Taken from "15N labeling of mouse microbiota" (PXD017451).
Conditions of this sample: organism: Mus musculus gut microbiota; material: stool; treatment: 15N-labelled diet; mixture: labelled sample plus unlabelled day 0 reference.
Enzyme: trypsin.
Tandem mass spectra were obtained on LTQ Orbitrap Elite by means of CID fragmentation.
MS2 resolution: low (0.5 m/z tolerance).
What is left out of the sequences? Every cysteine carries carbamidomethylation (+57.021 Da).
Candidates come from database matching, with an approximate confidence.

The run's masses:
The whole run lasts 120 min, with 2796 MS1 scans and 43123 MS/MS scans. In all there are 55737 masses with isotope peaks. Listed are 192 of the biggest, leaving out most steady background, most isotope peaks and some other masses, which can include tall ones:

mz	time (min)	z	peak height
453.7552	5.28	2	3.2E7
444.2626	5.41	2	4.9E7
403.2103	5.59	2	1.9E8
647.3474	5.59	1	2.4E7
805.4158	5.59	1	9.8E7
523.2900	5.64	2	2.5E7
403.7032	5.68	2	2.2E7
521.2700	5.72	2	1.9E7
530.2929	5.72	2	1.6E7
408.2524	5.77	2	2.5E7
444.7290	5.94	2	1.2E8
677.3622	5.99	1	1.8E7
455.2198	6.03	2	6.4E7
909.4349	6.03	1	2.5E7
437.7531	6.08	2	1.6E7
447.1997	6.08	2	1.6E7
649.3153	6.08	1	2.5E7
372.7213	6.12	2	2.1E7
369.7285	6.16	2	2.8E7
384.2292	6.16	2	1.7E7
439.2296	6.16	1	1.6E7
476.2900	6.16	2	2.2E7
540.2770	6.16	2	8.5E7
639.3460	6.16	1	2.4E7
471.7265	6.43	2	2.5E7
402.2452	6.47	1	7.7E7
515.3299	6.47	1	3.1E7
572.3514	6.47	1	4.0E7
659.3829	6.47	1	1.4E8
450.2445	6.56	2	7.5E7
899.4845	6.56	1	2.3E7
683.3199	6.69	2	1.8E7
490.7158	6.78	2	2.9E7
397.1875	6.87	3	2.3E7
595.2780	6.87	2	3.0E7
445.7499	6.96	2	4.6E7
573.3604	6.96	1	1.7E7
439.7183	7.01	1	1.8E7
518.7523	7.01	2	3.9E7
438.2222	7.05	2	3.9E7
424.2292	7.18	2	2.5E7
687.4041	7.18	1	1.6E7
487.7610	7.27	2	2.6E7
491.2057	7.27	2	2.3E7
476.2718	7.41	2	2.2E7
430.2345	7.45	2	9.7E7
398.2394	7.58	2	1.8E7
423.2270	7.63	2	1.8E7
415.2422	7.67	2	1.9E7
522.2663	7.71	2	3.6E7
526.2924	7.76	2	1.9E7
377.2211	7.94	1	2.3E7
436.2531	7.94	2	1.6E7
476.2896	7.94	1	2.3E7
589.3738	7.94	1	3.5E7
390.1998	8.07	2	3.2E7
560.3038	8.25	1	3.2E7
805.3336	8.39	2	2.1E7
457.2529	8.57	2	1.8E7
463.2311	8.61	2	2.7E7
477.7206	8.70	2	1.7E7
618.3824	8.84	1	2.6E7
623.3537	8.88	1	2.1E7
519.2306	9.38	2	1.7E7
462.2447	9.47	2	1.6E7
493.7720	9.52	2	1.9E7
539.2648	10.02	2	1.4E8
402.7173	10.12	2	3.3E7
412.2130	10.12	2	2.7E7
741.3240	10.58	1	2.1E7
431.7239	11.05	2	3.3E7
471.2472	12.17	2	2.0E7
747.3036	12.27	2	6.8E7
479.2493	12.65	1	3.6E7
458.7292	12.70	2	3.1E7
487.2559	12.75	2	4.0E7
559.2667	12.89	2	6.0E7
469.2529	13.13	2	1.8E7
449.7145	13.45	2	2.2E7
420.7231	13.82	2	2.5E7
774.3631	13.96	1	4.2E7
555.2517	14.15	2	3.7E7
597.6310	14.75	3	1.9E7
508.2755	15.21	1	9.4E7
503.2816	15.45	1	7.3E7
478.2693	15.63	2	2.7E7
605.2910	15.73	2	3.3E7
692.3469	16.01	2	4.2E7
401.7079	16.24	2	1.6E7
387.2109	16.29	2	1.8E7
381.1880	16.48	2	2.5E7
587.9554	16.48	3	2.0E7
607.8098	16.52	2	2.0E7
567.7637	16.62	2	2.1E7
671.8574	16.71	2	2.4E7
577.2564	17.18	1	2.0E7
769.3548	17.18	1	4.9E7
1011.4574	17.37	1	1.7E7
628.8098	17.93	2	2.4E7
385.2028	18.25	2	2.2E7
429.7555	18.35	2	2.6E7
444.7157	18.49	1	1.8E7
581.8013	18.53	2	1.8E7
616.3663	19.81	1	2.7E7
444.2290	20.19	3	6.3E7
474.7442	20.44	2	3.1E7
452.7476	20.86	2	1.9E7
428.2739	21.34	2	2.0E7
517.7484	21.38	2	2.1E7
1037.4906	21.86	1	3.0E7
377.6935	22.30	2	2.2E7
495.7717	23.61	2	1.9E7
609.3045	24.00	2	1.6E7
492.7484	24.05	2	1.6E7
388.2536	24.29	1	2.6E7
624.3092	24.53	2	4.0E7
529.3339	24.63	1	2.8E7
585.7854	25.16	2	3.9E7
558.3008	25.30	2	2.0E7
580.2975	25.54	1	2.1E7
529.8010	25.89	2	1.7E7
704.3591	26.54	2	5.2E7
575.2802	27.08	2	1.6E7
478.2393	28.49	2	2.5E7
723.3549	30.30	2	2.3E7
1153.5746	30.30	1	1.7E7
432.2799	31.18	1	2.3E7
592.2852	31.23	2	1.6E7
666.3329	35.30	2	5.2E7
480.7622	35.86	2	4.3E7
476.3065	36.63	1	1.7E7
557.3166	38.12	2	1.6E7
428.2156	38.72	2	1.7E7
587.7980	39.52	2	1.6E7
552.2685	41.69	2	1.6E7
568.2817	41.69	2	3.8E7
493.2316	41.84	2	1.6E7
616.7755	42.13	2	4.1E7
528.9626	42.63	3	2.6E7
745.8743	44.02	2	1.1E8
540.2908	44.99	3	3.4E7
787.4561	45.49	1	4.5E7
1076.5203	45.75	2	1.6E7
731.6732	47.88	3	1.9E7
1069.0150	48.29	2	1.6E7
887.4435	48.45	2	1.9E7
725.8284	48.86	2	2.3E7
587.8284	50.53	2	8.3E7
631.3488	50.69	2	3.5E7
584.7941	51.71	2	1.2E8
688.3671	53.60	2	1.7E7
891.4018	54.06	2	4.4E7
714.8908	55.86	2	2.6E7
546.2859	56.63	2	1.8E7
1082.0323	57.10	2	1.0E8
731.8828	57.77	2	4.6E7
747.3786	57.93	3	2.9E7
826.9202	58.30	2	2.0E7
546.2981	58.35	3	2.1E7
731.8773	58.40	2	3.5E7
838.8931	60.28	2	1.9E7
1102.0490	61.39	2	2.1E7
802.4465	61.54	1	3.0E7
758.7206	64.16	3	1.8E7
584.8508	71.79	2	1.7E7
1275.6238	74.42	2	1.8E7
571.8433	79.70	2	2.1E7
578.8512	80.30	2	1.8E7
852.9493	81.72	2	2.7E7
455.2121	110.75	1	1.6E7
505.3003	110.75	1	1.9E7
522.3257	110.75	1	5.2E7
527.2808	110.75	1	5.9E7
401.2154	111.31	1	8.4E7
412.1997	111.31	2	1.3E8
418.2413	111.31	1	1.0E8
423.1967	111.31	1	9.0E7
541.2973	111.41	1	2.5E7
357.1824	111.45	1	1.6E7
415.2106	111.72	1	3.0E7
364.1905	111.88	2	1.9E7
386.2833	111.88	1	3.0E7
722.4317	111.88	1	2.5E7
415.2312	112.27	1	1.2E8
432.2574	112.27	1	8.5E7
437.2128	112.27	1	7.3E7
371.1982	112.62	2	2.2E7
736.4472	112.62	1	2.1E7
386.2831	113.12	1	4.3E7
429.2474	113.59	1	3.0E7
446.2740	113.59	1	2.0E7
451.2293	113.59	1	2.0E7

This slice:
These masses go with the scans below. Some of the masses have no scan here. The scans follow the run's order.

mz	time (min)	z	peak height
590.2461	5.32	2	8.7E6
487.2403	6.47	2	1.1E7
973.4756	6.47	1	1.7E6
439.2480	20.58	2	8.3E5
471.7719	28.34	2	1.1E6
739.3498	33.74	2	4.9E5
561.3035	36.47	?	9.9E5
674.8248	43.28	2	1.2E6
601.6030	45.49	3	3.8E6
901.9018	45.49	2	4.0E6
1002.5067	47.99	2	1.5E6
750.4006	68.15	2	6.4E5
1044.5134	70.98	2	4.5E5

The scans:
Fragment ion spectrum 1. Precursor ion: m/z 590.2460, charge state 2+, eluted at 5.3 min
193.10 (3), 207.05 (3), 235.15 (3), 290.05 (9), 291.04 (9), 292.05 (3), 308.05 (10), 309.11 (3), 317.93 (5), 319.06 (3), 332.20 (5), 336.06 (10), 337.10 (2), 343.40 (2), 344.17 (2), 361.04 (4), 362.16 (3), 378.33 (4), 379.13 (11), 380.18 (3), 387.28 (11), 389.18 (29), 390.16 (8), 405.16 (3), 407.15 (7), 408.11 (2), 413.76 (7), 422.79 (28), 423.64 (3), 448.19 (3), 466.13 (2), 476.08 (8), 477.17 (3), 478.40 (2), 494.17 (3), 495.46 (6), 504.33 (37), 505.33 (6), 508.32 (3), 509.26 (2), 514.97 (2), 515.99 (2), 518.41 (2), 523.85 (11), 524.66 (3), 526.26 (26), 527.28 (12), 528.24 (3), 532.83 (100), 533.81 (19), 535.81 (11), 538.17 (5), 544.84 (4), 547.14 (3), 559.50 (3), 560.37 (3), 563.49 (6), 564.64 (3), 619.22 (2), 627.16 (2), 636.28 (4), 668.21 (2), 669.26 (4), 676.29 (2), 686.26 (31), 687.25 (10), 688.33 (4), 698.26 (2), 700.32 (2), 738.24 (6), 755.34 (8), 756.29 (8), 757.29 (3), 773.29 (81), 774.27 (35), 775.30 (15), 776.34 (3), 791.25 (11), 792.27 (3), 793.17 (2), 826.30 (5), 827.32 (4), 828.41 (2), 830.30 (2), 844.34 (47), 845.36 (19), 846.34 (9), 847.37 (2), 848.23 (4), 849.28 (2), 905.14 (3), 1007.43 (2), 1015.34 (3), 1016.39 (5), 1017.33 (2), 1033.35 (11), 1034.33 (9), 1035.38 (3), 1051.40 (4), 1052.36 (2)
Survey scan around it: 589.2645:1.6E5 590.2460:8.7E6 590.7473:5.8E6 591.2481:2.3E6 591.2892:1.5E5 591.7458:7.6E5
Hits: {"N[Deamidated]GYASCHGGQK": "98%"}
Peak assignments:
ion	m/z
y3	332.20
y4	389.18
y5	526.26
y6	686.26
y7	773.29
y8	844.34
y8^2	422.79
y9^2	504.33
y10^2	532.83
b3	336.06
b4	407.15
b5	494.17
b7	791.25
b8	848.23
b10	1033.35
y6-17	669.26
y7-18	755.34
y8-18	826.30
y10-18^2	523.85
b5-18	476.08
b6-18	636.28
b8-18	830.30
b10-18	1015.34
b10-17	1016.39
a3	308.05
a4	379.13
y7^2 or b7-18^2	387.28
b4 13C	408.11
y5 13C	527.28
y6 13C	687.25
y7 13C	774.27
b7 13C	792.27
y8 13C	845.36
b8 13C	849.28
b10-17 13C	1017.33
b10 13C	1034.33

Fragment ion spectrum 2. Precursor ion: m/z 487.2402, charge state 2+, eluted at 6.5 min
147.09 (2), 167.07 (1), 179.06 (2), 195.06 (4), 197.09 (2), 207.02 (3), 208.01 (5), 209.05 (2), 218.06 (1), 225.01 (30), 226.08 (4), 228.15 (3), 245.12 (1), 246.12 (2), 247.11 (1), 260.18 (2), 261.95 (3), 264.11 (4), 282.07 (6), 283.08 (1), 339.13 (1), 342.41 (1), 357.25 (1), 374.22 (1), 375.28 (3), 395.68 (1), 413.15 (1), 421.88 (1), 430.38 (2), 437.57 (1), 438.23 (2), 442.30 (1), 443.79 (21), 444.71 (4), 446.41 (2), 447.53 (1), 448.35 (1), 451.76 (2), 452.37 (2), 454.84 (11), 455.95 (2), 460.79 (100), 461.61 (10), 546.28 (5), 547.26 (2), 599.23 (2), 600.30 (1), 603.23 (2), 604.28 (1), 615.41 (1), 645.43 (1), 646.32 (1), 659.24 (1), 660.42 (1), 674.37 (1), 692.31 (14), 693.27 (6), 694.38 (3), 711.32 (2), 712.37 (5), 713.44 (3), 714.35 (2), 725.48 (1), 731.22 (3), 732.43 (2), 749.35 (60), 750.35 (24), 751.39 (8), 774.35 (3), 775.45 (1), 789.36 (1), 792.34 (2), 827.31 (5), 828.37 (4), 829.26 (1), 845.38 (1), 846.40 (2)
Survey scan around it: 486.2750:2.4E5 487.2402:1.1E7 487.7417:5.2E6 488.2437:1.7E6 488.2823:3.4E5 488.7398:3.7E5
Hits: {"SHGPGYLDK": "99%"}
Peak assignments:
ion	m/z
y1	147.09
y2	261.95
y6	692.31
y7	749.35
y8^2	443.79
b2	225.01
b3	282.07
b7	712.37
b8	827.31
b2-18	207.02
b2-17	208.01
b3-18	264.11
y6 13C	693.27
b7 13C	713.44
y7 13C	750.35

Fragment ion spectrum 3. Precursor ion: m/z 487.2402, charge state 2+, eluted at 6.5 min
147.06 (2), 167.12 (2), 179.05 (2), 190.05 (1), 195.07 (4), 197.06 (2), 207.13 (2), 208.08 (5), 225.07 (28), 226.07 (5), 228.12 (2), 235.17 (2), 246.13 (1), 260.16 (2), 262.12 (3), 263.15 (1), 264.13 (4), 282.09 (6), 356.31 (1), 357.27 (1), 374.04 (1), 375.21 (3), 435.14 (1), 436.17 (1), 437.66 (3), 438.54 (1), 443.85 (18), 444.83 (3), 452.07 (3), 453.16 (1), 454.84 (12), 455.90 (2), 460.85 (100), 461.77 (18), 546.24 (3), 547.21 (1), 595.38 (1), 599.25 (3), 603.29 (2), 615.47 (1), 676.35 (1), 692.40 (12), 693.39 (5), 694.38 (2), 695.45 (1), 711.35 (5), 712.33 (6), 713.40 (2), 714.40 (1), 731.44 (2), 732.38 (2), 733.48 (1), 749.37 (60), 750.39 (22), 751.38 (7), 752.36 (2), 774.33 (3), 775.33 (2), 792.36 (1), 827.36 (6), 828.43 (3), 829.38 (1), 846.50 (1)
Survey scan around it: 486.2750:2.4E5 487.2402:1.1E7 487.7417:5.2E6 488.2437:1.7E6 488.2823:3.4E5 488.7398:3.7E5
The same precursor as scan 2 and at about the same time. The peaks in common include that scan's b3, b7, b8, y1, y2, y6, y7 and y8^2.
Hits: {"SHGPGYLDK": "99%"}
Peak assignments:
ion	m/z
y1	147.06
y2	262.12
y3	375.21
y6	692.40
y7	749.37
y8^2	443.85
b2	225.07
b3	282.09
b6	599.25
b7	712.33
b8	827.36
b2-18	207.13
b2-17	208.08
b3-18	264.13
y6 13C	693.39
b7 13C	713.40
y7 13C	750.39
b8 13C	828.43

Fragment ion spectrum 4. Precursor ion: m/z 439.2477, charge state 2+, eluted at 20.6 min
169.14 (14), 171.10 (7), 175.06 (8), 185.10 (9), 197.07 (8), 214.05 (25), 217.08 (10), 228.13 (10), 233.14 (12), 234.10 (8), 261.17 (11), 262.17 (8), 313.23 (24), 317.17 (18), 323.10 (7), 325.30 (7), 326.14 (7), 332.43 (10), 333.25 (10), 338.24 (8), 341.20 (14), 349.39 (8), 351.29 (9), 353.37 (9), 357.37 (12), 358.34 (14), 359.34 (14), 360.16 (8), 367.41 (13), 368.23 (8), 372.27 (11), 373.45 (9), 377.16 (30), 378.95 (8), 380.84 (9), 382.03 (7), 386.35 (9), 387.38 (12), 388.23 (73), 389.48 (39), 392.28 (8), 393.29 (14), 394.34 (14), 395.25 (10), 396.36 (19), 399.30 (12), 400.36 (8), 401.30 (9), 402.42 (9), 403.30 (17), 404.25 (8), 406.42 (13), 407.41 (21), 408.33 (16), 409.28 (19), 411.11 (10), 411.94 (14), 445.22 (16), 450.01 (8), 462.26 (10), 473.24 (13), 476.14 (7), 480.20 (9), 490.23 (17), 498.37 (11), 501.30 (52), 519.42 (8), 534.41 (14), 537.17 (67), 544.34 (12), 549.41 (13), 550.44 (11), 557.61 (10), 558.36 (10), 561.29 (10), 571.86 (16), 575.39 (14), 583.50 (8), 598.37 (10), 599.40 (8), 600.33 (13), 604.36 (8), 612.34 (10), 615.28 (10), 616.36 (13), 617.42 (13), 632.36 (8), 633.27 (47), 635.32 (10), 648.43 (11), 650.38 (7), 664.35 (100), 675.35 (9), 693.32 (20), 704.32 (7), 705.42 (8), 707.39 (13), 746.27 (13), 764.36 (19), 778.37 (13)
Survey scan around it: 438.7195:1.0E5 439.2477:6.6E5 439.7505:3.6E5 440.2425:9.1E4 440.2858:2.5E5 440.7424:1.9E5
Hits: {"VNYLAAAR": "99%"}
Peak assignments:
ion	m/z
y1	175.06
y3	317.17
y4	388.23
y5	501.30
y6	664.35
y7	778.37
b2	214.05
b3	377.16
b4	490.23
b5	561.29
b6	632.36
y2-18	228.13
b2-17	197.07
b4-17	473.24
b6-17	615.28

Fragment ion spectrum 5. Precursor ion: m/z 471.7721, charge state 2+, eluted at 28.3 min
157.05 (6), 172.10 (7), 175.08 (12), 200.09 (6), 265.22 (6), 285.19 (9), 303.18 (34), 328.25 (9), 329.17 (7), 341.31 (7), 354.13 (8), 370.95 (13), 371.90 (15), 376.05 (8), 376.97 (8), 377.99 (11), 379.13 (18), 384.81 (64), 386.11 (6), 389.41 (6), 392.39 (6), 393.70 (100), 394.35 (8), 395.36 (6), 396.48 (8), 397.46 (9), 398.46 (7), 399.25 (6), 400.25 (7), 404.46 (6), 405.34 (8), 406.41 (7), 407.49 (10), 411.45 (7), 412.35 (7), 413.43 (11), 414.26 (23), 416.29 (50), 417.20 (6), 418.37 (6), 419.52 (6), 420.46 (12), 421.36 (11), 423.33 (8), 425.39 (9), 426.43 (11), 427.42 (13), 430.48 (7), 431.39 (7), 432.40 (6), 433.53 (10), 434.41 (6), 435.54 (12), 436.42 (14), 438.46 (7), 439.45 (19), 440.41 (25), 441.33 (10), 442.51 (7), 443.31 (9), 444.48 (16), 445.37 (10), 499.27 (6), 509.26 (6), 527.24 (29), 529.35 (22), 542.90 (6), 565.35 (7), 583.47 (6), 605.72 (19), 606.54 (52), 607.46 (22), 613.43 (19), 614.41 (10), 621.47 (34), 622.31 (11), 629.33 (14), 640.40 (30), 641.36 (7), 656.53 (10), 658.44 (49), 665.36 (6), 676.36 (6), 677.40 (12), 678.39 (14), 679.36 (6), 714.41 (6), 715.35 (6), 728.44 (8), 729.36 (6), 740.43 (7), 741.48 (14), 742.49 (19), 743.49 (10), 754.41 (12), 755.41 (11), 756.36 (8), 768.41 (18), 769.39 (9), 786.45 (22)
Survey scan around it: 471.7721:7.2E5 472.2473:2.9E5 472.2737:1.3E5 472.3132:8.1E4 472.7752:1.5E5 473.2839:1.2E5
Hits: {"GVQEILQR": "99%"}
Peak assignments:
ion	m/z
y1	175.08
y2	303.18
y3	416.29
y4	529.35
y5	658.44
y6	786.45
y6^2	393.70
y7^2	443.31
b3	285.19
b4	414.26
b5	527.24
b6	640.40
b7	768.41
b5-18	509.26
a5	499.27
a7	740.43
y3 13C	417.20

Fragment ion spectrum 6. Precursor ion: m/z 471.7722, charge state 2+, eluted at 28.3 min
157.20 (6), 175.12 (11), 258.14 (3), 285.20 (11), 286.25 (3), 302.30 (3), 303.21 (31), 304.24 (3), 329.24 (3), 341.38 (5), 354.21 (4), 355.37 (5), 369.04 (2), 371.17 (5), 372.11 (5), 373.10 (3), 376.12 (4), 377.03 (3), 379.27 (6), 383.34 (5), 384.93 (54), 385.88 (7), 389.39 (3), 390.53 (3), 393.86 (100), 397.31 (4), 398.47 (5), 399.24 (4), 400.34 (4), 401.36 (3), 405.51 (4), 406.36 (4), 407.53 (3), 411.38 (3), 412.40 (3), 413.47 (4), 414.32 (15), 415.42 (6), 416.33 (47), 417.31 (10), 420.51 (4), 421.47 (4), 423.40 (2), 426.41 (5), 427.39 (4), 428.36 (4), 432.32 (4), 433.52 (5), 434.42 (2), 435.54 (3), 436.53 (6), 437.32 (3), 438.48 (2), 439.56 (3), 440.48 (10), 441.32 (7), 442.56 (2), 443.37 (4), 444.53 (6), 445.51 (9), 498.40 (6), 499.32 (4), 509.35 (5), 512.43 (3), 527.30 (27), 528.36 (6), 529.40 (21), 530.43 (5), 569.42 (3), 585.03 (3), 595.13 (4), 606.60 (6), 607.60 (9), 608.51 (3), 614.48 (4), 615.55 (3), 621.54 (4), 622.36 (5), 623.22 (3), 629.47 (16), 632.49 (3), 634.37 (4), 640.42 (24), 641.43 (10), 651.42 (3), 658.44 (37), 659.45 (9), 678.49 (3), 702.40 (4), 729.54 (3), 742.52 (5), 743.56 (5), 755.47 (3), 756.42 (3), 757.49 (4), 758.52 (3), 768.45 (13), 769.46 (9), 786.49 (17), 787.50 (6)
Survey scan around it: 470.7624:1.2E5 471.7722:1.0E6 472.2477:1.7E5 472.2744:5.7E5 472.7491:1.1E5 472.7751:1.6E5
The same precursor as scan 5 and at about the same time. Shared peaks include scan 5's b7, y1, y2, y3, y4, y5, y6 and y6^2.
Hits: {"GVQEILQR": "99%"}
Peak assignments:
ion	m/z
y1	175.12
y2	303.21
y3	416.33
y4	529.40
y5	658.44
y6	786.49
y6^2	393.86
b3	285.20
b4	414.32
b5	527.30
b6	640.42
b7	768.45
y6-18^2	384.93
b5-18	509.35
b6-18	622.36
b4 13C	415.42
y3 13C	417.31
b5 13C	528.36
y4 13C	530.43
y5 13C	659.45
y6 13C	787.50

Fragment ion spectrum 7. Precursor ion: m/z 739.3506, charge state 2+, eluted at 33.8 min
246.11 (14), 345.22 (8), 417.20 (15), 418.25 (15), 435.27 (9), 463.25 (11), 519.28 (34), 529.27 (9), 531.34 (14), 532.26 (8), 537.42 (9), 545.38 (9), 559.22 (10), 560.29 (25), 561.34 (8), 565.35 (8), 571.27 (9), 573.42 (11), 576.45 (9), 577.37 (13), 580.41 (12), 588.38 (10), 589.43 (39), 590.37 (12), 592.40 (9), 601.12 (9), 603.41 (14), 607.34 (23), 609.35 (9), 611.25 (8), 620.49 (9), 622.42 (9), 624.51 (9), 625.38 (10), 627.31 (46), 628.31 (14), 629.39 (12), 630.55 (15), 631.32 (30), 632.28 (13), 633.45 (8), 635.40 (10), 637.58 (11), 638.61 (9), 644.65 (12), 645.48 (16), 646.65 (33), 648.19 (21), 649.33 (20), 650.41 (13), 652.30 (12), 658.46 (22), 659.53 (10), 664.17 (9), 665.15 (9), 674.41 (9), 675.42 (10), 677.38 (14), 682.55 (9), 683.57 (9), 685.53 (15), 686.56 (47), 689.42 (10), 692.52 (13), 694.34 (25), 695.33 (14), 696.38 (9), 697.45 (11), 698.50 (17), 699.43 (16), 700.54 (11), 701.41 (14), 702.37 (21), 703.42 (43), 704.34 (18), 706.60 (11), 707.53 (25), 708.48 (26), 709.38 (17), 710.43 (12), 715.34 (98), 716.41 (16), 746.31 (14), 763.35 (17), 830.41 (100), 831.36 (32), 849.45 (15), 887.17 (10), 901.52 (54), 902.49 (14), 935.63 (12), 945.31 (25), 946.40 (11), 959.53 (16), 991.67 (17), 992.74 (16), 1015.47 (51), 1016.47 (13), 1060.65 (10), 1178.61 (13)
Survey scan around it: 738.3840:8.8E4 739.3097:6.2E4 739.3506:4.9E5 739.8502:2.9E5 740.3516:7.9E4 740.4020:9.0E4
Hits: {"GELYNADPVTGDAR": "99%"}
Peak assignments:
ion	m/z
y2	246.11
y4	418.25
y5	519.28
y7	715.34
y8	830.41
y9	901.52
y10	1015.47
y11	1178.61
y12^2	646.65
b4	463.25
b5	577.37
b7	763.35
b9	959.53
b5-18	559.22
b5-17	560.29
b6-17	631.32
b7-17	746.31
a4	435.27
b5-17 13C	561.34
b6-17 13C	632.28
y7 13C	716.41
y8 13C	831.36
y9 13C	902.49
y10 13C	1016.47

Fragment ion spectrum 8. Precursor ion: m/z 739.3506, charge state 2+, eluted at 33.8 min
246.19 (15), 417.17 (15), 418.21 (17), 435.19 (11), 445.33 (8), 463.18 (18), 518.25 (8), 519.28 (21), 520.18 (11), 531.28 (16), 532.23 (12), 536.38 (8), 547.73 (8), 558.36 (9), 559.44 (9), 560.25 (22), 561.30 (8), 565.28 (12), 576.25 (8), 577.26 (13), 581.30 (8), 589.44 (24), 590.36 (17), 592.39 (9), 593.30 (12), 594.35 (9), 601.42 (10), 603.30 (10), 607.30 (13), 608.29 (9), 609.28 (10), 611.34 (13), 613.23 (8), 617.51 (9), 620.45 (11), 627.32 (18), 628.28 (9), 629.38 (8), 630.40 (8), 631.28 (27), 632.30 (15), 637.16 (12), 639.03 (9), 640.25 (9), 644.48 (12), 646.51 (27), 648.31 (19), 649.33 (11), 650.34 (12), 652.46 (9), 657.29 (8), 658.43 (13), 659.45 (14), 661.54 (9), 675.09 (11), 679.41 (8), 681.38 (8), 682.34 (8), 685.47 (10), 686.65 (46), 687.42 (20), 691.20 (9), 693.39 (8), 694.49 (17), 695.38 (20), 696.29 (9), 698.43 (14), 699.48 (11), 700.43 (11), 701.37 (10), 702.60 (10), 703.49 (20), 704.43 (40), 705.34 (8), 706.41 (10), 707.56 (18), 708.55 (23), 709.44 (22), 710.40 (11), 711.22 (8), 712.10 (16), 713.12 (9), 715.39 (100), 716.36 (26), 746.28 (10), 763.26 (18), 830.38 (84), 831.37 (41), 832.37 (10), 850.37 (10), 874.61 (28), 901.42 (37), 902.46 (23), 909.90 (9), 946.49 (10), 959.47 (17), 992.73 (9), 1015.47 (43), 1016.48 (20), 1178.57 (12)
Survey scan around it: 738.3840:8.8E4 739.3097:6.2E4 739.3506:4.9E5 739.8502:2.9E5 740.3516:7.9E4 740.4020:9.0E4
Same precursor as scan 7 and at about the same time. Recurring here: scan 7's y2, y4, y5, y7, y8, y9, y10 and y11.
Hits: {"GELYNADPVTGDAR": "99%"}
Peak assignments:
ion	m/z
y2	246.19
y4	418.21
y5	519.28
y7	715.39
y8	830.38
y9	901.42
y10	1015.47
y11	1178.57
b4	463.18
b5	577.26
b6	648.31
b7	763.26
b9	959.47
b5-17	560.25
b6-17	631.28
b7-17	746.28
a4	435.19
b5-17 13C	561.30
y7 13C	716.36
y8 13C	831.37
y9 13C	902.46
y10 13C	1016.48

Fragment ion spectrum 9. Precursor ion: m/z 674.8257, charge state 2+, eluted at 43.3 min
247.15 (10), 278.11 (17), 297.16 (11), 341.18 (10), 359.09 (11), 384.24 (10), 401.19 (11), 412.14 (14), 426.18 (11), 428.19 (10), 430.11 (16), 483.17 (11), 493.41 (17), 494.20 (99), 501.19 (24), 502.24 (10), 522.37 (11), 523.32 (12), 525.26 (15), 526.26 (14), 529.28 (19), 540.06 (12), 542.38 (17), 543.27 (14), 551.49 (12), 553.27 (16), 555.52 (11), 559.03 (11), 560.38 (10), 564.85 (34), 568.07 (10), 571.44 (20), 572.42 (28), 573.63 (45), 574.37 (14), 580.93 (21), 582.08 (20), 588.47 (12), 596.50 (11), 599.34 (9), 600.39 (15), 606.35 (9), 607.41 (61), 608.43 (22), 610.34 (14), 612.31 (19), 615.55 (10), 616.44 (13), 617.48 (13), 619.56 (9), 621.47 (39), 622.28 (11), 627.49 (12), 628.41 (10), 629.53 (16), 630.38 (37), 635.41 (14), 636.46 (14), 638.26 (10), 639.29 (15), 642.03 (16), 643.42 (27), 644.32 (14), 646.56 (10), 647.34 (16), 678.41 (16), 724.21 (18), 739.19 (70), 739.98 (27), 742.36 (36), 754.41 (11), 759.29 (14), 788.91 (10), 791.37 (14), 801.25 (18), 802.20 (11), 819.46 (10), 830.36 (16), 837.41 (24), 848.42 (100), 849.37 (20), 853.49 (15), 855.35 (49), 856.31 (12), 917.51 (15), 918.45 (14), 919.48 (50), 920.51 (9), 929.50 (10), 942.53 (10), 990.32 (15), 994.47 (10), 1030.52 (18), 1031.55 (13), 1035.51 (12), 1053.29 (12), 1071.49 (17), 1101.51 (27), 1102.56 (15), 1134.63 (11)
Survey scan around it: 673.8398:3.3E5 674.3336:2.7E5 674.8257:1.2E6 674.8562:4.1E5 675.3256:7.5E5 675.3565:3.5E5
Hits: {"AGDDAAGLAISEKM": "99%"}
Peak assignments:
ion	m/z
y2	278.11
y4	494.20
y5	607.41
y6	678.41
y7	791.37
y8	848.42
y9	919.48
b4	359.09
b5	430.11
b6	501.19
b9	742.36
b10	855.35
b11	942.53
b12	1071.49
b4-18	341.18
b5-18	412.14
b6-18	483.17
b10-18	837.41
b6 13C	502.24
y5 13C	608.43
y8 13C	849.37
b10 13C	856.31
y9 13C	920.51

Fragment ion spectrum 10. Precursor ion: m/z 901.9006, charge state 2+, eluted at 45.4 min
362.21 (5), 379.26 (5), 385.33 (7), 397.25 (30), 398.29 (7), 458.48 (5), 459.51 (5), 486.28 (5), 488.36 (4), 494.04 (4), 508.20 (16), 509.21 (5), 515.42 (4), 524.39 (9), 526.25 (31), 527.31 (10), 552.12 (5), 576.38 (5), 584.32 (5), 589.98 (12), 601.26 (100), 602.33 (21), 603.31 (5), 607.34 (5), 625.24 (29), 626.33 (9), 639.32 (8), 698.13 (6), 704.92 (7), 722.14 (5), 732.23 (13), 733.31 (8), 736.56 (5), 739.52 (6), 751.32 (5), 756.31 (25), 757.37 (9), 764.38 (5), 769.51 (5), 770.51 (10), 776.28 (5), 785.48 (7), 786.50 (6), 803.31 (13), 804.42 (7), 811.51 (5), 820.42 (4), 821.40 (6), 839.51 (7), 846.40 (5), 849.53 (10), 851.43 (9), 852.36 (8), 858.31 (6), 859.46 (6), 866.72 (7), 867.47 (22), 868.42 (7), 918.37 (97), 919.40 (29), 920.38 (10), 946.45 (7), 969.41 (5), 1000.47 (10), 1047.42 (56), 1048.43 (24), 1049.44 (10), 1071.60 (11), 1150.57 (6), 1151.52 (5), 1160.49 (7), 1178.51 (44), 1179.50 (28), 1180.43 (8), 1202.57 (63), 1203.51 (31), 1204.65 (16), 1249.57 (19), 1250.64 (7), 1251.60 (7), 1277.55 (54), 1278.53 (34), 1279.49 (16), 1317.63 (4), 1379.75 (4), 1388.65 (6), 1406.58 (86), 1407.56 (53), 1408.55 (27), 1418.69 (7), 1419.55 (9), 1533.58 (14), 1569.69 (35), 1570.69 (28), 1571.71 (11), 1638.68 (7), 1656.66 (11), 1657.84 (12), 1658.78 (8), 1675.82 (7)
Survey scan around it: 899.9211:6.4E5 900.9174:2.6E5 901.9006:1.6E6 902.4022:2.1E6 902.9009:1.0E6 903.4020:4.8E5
Hits: {"IRDTDMADEMVQ[Deamidated]YSK": "99%"}
Peak assignments:
ion	m/z
y3	397.25
y4	526.25
y5	625.24
y6	756.31
y8	1000.47
y9	1071.60
y10	1202.57
y11	1317.63
y12	1418.69
y13	1533.58
b3	385.33
b4	486.28
b5	601.26
b6	732.23
b7	803.31
b8	918.37
b9	1047.42
b9^2	524.39
b10	1178.51
b10^2	589.98
b11	1277.55
b11^2	639.32
b12	1406.58
b13	1569.69
b14	1656.66
y3-18	379.26
y4-18	508.20
y5-18	607.34
y7-18	867.47
b5-17	584.32
b10-18	1160.49
b12-18	1388.65
b14-18	1638.68
a10	1150.57
a11	1249.57
y3 13C	398.29
y4 13C	527.31
b5 13C	602.33
y5 13C	626.33
b6 13C	733.31
y6 13C	757.37
b7 13C	804.42
b8 13C	919.40
b9 13C	1048.43
b10 13C	1179.50
y10 13C	1203.51
b11 13C	1278.53
b12 13C	1407.56
b13 13C	1570.69
b14 13C	1657.84

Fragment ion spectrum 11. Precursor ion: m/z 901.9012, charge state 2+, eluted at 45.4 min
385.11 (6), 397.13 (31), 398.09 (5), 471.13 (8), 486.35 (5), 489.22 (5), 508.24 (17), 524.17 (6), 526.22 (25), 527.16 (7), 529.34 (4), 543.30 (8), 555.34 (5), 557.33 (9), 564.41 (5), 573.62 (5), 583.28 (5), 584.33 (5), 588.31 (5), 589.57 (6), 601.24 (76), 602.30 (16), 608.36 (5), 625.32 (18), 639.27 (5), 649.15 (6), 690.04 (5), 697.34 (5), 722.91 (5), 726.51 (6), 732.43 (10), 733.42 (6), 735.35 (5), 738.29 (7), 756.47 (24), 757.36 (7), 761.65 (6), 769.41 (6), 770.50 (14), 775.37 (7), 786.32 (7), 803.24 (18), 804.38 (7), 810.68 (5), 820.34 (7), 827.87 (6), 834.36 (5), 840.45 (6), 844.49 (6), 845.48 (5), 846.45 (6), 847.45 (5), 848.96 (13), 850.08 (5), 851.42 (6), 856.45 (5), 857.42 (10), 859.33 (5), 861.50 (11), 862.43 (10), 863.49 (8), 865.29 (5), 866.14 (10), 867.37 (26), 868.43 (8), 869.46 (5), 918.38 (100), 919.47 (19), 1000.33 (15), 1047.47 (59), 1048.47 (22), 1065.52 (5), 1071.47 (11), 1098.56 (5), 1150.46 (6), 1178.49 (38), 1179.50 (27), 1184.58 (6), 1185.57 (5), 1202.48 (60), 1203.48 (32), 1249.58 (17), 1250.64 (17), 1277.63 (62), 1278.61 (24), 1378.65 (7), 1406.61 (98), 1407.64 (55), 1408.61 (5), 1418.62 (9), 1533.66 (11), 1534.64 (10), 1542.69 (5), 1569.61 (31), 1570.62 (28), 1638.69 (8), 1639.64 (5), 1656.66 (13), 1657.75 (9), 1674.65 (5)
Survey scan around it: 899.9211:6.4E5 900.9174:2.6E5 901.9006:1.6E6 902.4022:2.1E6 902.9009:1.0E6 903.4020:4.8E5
Same precursor as scan 10 and at about the same time. The peaks in common include that scan's y4, y5, y6, y8, y9, y10, y12 and y13.
Hits: {"IRDTDMADEMVQ[Deamidated]YSK": "99%"}
Peak assignments:
ion	m/z
y3	397.13
y4	526.22
y5	625.32
y6	756.47
y8	1000.33
y9	1071.47
y10	1202.48
y12	1418.62
y13	1533.66
b3	385.11
b4	486.35
b5	601.24
b6	732.43
b7	803.24
b8	918.38
b9	1047.47
b10	1178.49
b11	1277.63
b12	1406.61
b13	1569.61
b14	1656.66
y4-18	508.24
y5-17	608.36
y6-18	738.29
y7-18	867.37
b5-18	583.28
b5-17	584.33
b7-17	786.32
b14-18	1638.69
a7	775.37
a10	1150.46
a11	1249.58
y3 13C	398.09
y4 13C	527.16
b5 13C	602.30
y6 13C	757.36
b7 13C	804.38
b8 13C	919.47
b9 13C	1048.47
b10 13C	1179.50
y10 13C	1203.48
b11 13C	1278.61
b12 13C	1407.64
y13 13C	1534.64
b13 13C	1570.62
b14 13C	1657.75

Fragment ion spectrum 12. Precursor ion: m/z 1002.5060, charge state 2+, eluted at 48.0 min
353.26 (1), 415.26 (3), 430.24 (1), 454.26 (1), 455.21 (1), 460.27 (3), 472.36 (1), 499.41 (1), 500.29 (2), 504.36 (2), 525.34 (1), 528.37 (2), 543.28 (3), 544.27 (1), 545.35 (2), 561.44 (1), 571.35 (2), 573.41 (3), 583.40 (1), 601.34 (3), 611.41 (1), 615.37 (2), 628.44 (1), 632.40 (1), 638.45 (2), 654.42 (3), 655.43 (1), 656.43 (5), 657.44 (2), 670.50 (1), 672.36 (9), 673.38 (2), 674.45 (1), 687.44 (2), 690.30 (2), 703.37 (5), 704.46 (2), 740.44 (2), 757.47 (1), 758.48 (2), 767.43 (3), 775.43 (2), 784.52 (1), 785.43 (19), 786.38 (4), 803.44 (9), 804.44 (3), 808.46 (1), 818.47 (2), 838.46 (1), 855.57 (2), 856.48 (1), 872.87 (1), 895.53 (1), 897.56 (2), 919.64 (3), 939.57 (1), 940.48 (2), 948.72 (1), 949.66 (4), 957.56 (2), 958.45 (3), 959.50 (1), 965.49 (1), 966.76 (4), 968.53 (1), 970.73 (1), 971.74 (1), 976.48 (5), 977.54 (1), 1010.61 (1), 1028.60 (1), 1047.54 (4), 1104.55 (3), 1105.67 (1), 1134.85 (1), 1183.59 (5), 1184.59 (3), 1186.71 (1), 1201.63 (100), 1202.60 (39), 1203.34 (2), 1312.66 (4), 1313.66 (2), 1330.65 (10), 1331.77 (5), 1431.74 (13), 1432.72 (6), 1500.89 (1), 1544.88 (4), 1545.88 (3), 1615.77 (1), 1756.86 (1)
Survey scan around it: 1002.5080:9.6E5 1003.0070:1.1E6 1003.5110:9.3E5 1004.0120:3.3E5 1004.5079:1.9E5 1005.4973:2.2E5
Hits: {"LGAFALTEPGAGTDAQGAQTK": "99%"}
Peak assignments:
ion	m/z
y5	504.36
y7	703.37
y8	818.47
y9	919.64
y10	976.48
y11	1047.54
y12	1104.55
y13	1201.63
y13^2	601.34
y14	1330.65
y15	1431.74
y16	1544.88
b5	460.27
b6	573.41
b8	803.44
b10	957.56
y6-17	615.37
y10-18	958.45
y13-18	1183.59
y14-18	1312.66
b7-18	656.43
b8-18	785.43
a6	545.35
b7-18 13C	657.44
y7 13C	704.46
b8 13C	804.44
y10 13C	977.54
y12 13C	1105.67
y13 13C	1202.60
y14 13C	1331.77
y15 13C	1432.72
y16 13C	1545.88

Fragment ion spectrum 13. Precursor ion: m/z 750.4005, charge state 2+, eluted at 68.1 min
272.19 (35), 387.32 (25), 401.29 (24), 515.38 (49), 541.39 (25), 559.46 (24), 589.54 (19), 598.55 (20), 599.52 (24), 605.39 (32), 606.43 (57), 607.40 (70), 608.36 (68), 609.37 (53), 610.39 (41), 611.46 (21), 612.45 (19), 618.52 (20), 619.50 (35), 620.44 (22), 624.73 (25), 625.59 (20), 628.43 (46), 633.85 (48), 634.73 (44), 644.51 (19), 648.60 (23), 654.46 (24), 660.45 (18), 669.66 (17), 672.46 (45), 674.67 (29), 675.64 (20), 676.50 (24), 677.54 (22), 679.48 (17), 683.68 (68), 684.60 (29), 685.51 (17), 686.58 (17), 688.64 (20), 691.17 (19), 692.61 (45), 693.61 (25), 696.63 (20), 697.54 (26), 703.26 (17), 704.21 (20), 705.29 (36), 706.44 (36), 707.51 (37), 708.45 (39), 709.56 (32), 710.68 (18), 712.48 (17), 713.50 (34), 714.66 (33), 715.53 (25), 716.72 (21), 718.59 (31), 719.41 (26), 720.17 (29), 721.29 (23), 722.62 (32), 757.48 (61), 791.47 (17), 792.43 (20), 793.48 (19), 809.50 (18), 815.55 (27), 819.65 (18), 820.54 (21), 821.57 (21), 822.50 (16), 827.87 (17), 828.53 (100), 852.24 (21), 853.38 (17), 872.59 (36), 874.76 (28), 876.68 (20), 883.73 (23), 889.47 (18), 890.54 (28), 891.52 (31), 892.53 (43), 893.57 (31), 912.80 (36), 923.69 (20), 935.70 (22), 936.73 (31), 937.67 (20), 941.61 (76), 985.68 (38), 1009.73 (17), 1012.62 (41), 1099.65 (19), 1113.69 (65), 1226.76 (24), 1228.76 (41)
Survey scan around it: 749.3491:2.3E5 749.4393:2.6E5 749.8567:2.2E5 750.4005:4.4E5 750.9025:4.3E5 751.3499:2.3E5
Hits: {"CLITALAELNEPR": "99%"}
Peak assignments:
ion	m/z
y2	272.19
y3	401.29
y4	515.38
y5	628.43
y6	757.48
y7	828.53
y8	941.61
y9	1012.62
y10	1113.69
y11	1226.76
b3	387.32
b5	559.46
b6	672.46
b8	872.59
b9	985.68
b10	1099.65
b11	1228.76
b5-18	541.39
b6-18	654.46
a6	644.51

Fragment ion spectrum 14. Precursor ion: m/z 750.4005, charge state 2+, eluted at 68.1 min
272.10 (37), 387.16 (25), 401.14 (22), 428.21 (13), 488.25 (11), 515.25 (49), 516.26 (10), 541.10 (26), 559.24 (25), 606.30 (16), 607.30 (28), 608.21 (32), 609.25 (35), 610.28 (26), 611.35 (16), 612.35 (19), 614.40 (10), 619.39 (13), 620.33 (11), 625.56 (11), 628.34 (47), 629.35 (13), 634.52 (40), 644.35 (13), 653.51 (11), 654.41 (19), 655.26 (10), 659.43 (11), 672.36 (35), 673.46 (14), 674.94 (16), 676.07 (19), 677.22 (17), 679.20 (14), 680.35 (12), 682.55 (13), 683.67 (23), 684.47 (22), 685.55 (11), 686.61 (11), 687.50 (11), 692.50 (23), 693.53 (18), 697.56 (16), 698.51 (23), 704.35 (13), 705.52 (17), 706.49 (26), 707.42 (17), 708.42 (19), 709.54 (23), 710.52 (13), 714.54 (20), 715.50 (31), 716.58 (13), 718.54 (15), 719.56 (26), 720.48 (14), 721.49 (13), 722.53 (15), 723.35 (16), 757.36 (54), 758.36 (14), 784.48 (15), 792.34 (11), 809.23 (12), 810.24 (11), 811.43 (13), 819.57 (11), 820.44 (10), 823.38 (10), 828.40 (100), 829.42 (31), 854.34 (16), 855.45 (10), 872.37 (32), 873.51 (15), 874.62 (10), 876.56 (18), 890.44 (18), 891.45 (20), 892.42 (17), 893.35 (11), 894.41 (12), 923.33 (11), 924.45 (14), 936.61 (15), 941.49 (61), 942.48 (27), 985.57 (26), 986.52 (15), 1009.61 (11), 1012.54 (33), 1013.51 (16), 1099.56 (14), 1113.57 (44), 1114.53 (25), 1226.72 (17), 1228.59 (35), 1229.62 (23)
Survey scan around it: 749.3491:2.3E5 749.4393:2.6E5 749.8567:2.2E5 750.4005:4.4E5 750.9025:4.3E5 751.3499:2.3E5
Same precursor as scan 13 and at about the same time. The peaks in common include that scan's y4, y5, y6, y7, y8, y9, y10 and y11.
Hits: {"CLITALAELNEPR": "99%"}
Peak assignments:
ion	m/z
y2	272.10
y3	401.14
y4	515.25
y5	628.34
y6	757.36
y7	828.40
y8	941.49
y9	1012.54
y10	1113.57
y11	1226.72
b3	387.16
b4	488.25
b5	559.24
b6	672.36
b8	872.37
b9	985.57
b10	1099.56
b11	1228.59
y7-17	811.43
y8-17	924.45
y4 13C	516.26
y5 13C	629.35
b6 13C	673.46
y6 13C	758.36
y7 13C	829.42
b8 13C	873.51
y8 13C	942.48
b9 13C	986.52
y9 13C	1013.51
y10 13C	1114.53
b11 13C	1229.62

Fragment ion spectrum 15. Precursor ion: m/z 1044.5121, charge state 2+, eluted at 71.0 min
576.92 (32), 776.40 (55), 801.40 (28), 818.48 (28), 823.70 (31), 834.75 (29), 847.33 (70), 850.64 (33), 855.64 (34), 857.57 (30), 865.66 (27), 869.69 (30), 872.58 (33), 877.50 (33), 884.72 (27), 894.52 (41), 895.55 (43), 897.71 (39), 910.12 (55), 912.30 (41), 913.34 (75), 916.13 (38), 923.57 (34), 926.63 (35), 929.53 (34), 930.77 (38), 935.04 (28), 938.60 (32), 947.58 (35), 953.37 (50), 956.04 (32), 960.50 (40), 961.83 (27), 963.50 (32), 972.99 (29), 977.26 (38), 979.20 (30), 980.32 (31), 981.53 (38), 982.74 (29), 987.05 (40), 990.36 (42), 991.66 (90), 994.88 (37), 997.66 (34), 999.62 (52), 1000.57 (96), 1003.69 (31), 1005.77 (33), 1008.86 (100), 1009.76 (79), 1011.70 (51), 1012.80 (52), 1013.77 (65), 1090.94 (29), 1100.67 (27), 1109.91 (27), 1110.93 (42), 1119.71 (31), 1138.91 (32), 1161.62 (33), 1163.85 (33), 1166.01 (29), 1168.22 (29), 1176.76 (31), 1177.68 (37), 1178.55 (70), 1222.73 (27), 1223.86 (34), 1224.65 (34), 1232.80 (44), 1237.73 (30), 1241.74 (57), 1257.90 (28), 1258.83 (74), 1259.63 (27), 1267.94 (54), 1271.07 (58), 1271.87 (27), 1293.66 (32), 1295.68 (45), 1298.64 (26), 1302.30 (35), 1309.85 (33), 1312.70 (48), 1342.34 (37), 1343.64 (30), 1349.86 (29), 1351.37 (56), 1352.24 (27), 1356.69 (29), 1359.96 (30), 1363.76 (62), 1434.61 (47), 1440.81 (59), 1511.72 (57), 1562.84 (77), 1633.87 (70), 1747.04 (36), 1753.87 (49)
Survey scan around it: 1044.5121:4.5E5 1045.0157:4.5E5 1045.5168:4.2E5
Hits: {"NNILAQAGQSMLAQANQSTQ": "99%"}
Peak assignments:
ion	m/z
y7	776.40
y8	847.33
y9	960.50
y11	1178.55
y13	1363.76
y14	1434.61
y15	1562.84
y16	1633.87
y17	1747.04
b10	997.66
b12	1241.74
b13	1312.70
b14	1440.81
b15	1511.72
b17	1753.87
a11	1100.67

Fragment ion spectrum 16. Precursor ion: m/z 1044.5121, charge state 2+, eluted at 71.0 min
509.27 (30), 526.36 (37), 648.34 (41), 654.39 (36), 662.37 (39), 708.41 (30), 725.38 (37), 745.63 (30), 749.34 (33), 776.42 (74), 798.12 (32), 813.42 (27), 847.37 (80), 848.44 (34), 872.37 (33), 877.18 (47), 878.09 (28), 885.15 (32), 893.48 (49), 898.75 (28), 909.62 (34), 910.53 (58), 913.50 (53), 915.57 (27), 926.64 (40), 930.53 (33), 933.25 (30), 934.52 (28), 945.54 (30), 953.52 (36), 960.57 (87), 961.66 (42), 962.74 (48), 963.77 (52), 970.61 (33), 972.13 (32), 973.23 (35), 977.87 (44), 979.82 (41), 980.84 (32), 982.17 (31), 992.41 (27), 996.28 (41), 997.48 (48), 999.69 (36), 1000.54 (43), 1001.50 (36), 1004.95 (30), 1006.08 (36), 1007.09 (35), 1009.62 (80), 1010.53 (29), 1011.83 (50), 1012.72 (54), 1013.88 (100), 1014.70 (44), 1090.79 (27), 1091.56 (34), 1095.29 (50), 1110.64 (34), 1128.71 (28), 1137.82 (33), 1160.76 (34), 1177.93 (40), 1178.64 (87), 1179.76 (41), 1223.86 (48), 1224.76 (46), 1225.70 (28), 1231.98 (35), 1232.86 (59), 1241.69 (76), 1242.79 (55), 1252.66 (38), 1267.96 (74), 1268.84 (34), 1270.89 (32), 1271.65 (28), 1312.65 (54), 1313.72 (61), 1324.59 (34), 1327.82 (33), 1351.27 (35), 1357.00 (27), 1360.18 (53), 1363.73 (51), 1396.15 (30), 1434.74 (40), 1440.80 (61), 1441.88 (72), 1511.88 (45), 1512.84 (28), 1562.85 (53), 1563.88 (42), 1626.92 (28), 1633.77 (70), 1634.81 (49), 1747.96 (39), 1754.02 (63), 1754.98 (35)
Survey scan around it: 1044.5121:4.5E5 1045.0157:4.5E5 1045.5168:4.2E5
The same precursor as scan 15 and at about the same time. Shared peaks include that scan's y7, y8, y9, y11, y13, y14, y15 and y16.
Hits: {"NNILAQAGQSMLAQANQSTQ": "99%"}
Peak assignments:
ion	m/z
y6	648.34
y7	776.42
y8	847.37
y9	960.57
y10	1091.56
y11	1178.64
y13	1363.73
y14	1434.74
y15	1562.85
y16	1633.77
b5	526.36
b6	654.39
b7	725.38
b9	910.53
b10	997.48
b11	1128.71
b12	1241.69
b13	1312.65
b14	1440.80
b15	1511.88
b17	1754.02
b7-17	708.41
b9-17	893.48
y8 13C	848.44
y9 13C	961.66
y11 13C	1179.76
b12 13C	1242.79
b15 13C	1512.84
y15 13C	1563.88
y16 13C	1634.81
b17 13C	1754.98

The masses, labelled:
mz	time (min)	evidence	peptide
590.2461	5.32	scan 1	N[Deamidated]GYASCHGGQK
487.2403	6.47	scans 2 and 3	SHGPGYLDK
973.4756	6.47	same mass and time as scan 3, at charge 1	SHGPGYLDK
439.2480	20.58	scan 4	VNYLAAAR
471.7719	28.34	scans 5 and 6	GVQEILQR
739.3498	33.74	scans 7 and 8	GELYNADPVTGDAR
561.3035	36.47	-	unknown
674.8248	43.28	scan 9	AGDDAAGLAISEKM
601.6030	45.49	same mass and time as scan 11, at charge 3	IRDTDMADEMVQ[Deamidated]YSK
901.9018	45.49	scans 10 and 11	IRDTDMADEMVQ[Deamidated]YSK
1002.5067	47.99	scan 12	LGAFALTEPGAGTDAQGAQTK
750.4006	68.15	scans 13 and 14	CLITALAELNEPR
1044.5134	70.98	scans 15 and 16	NNILAQAGQSMLAQANQSTQ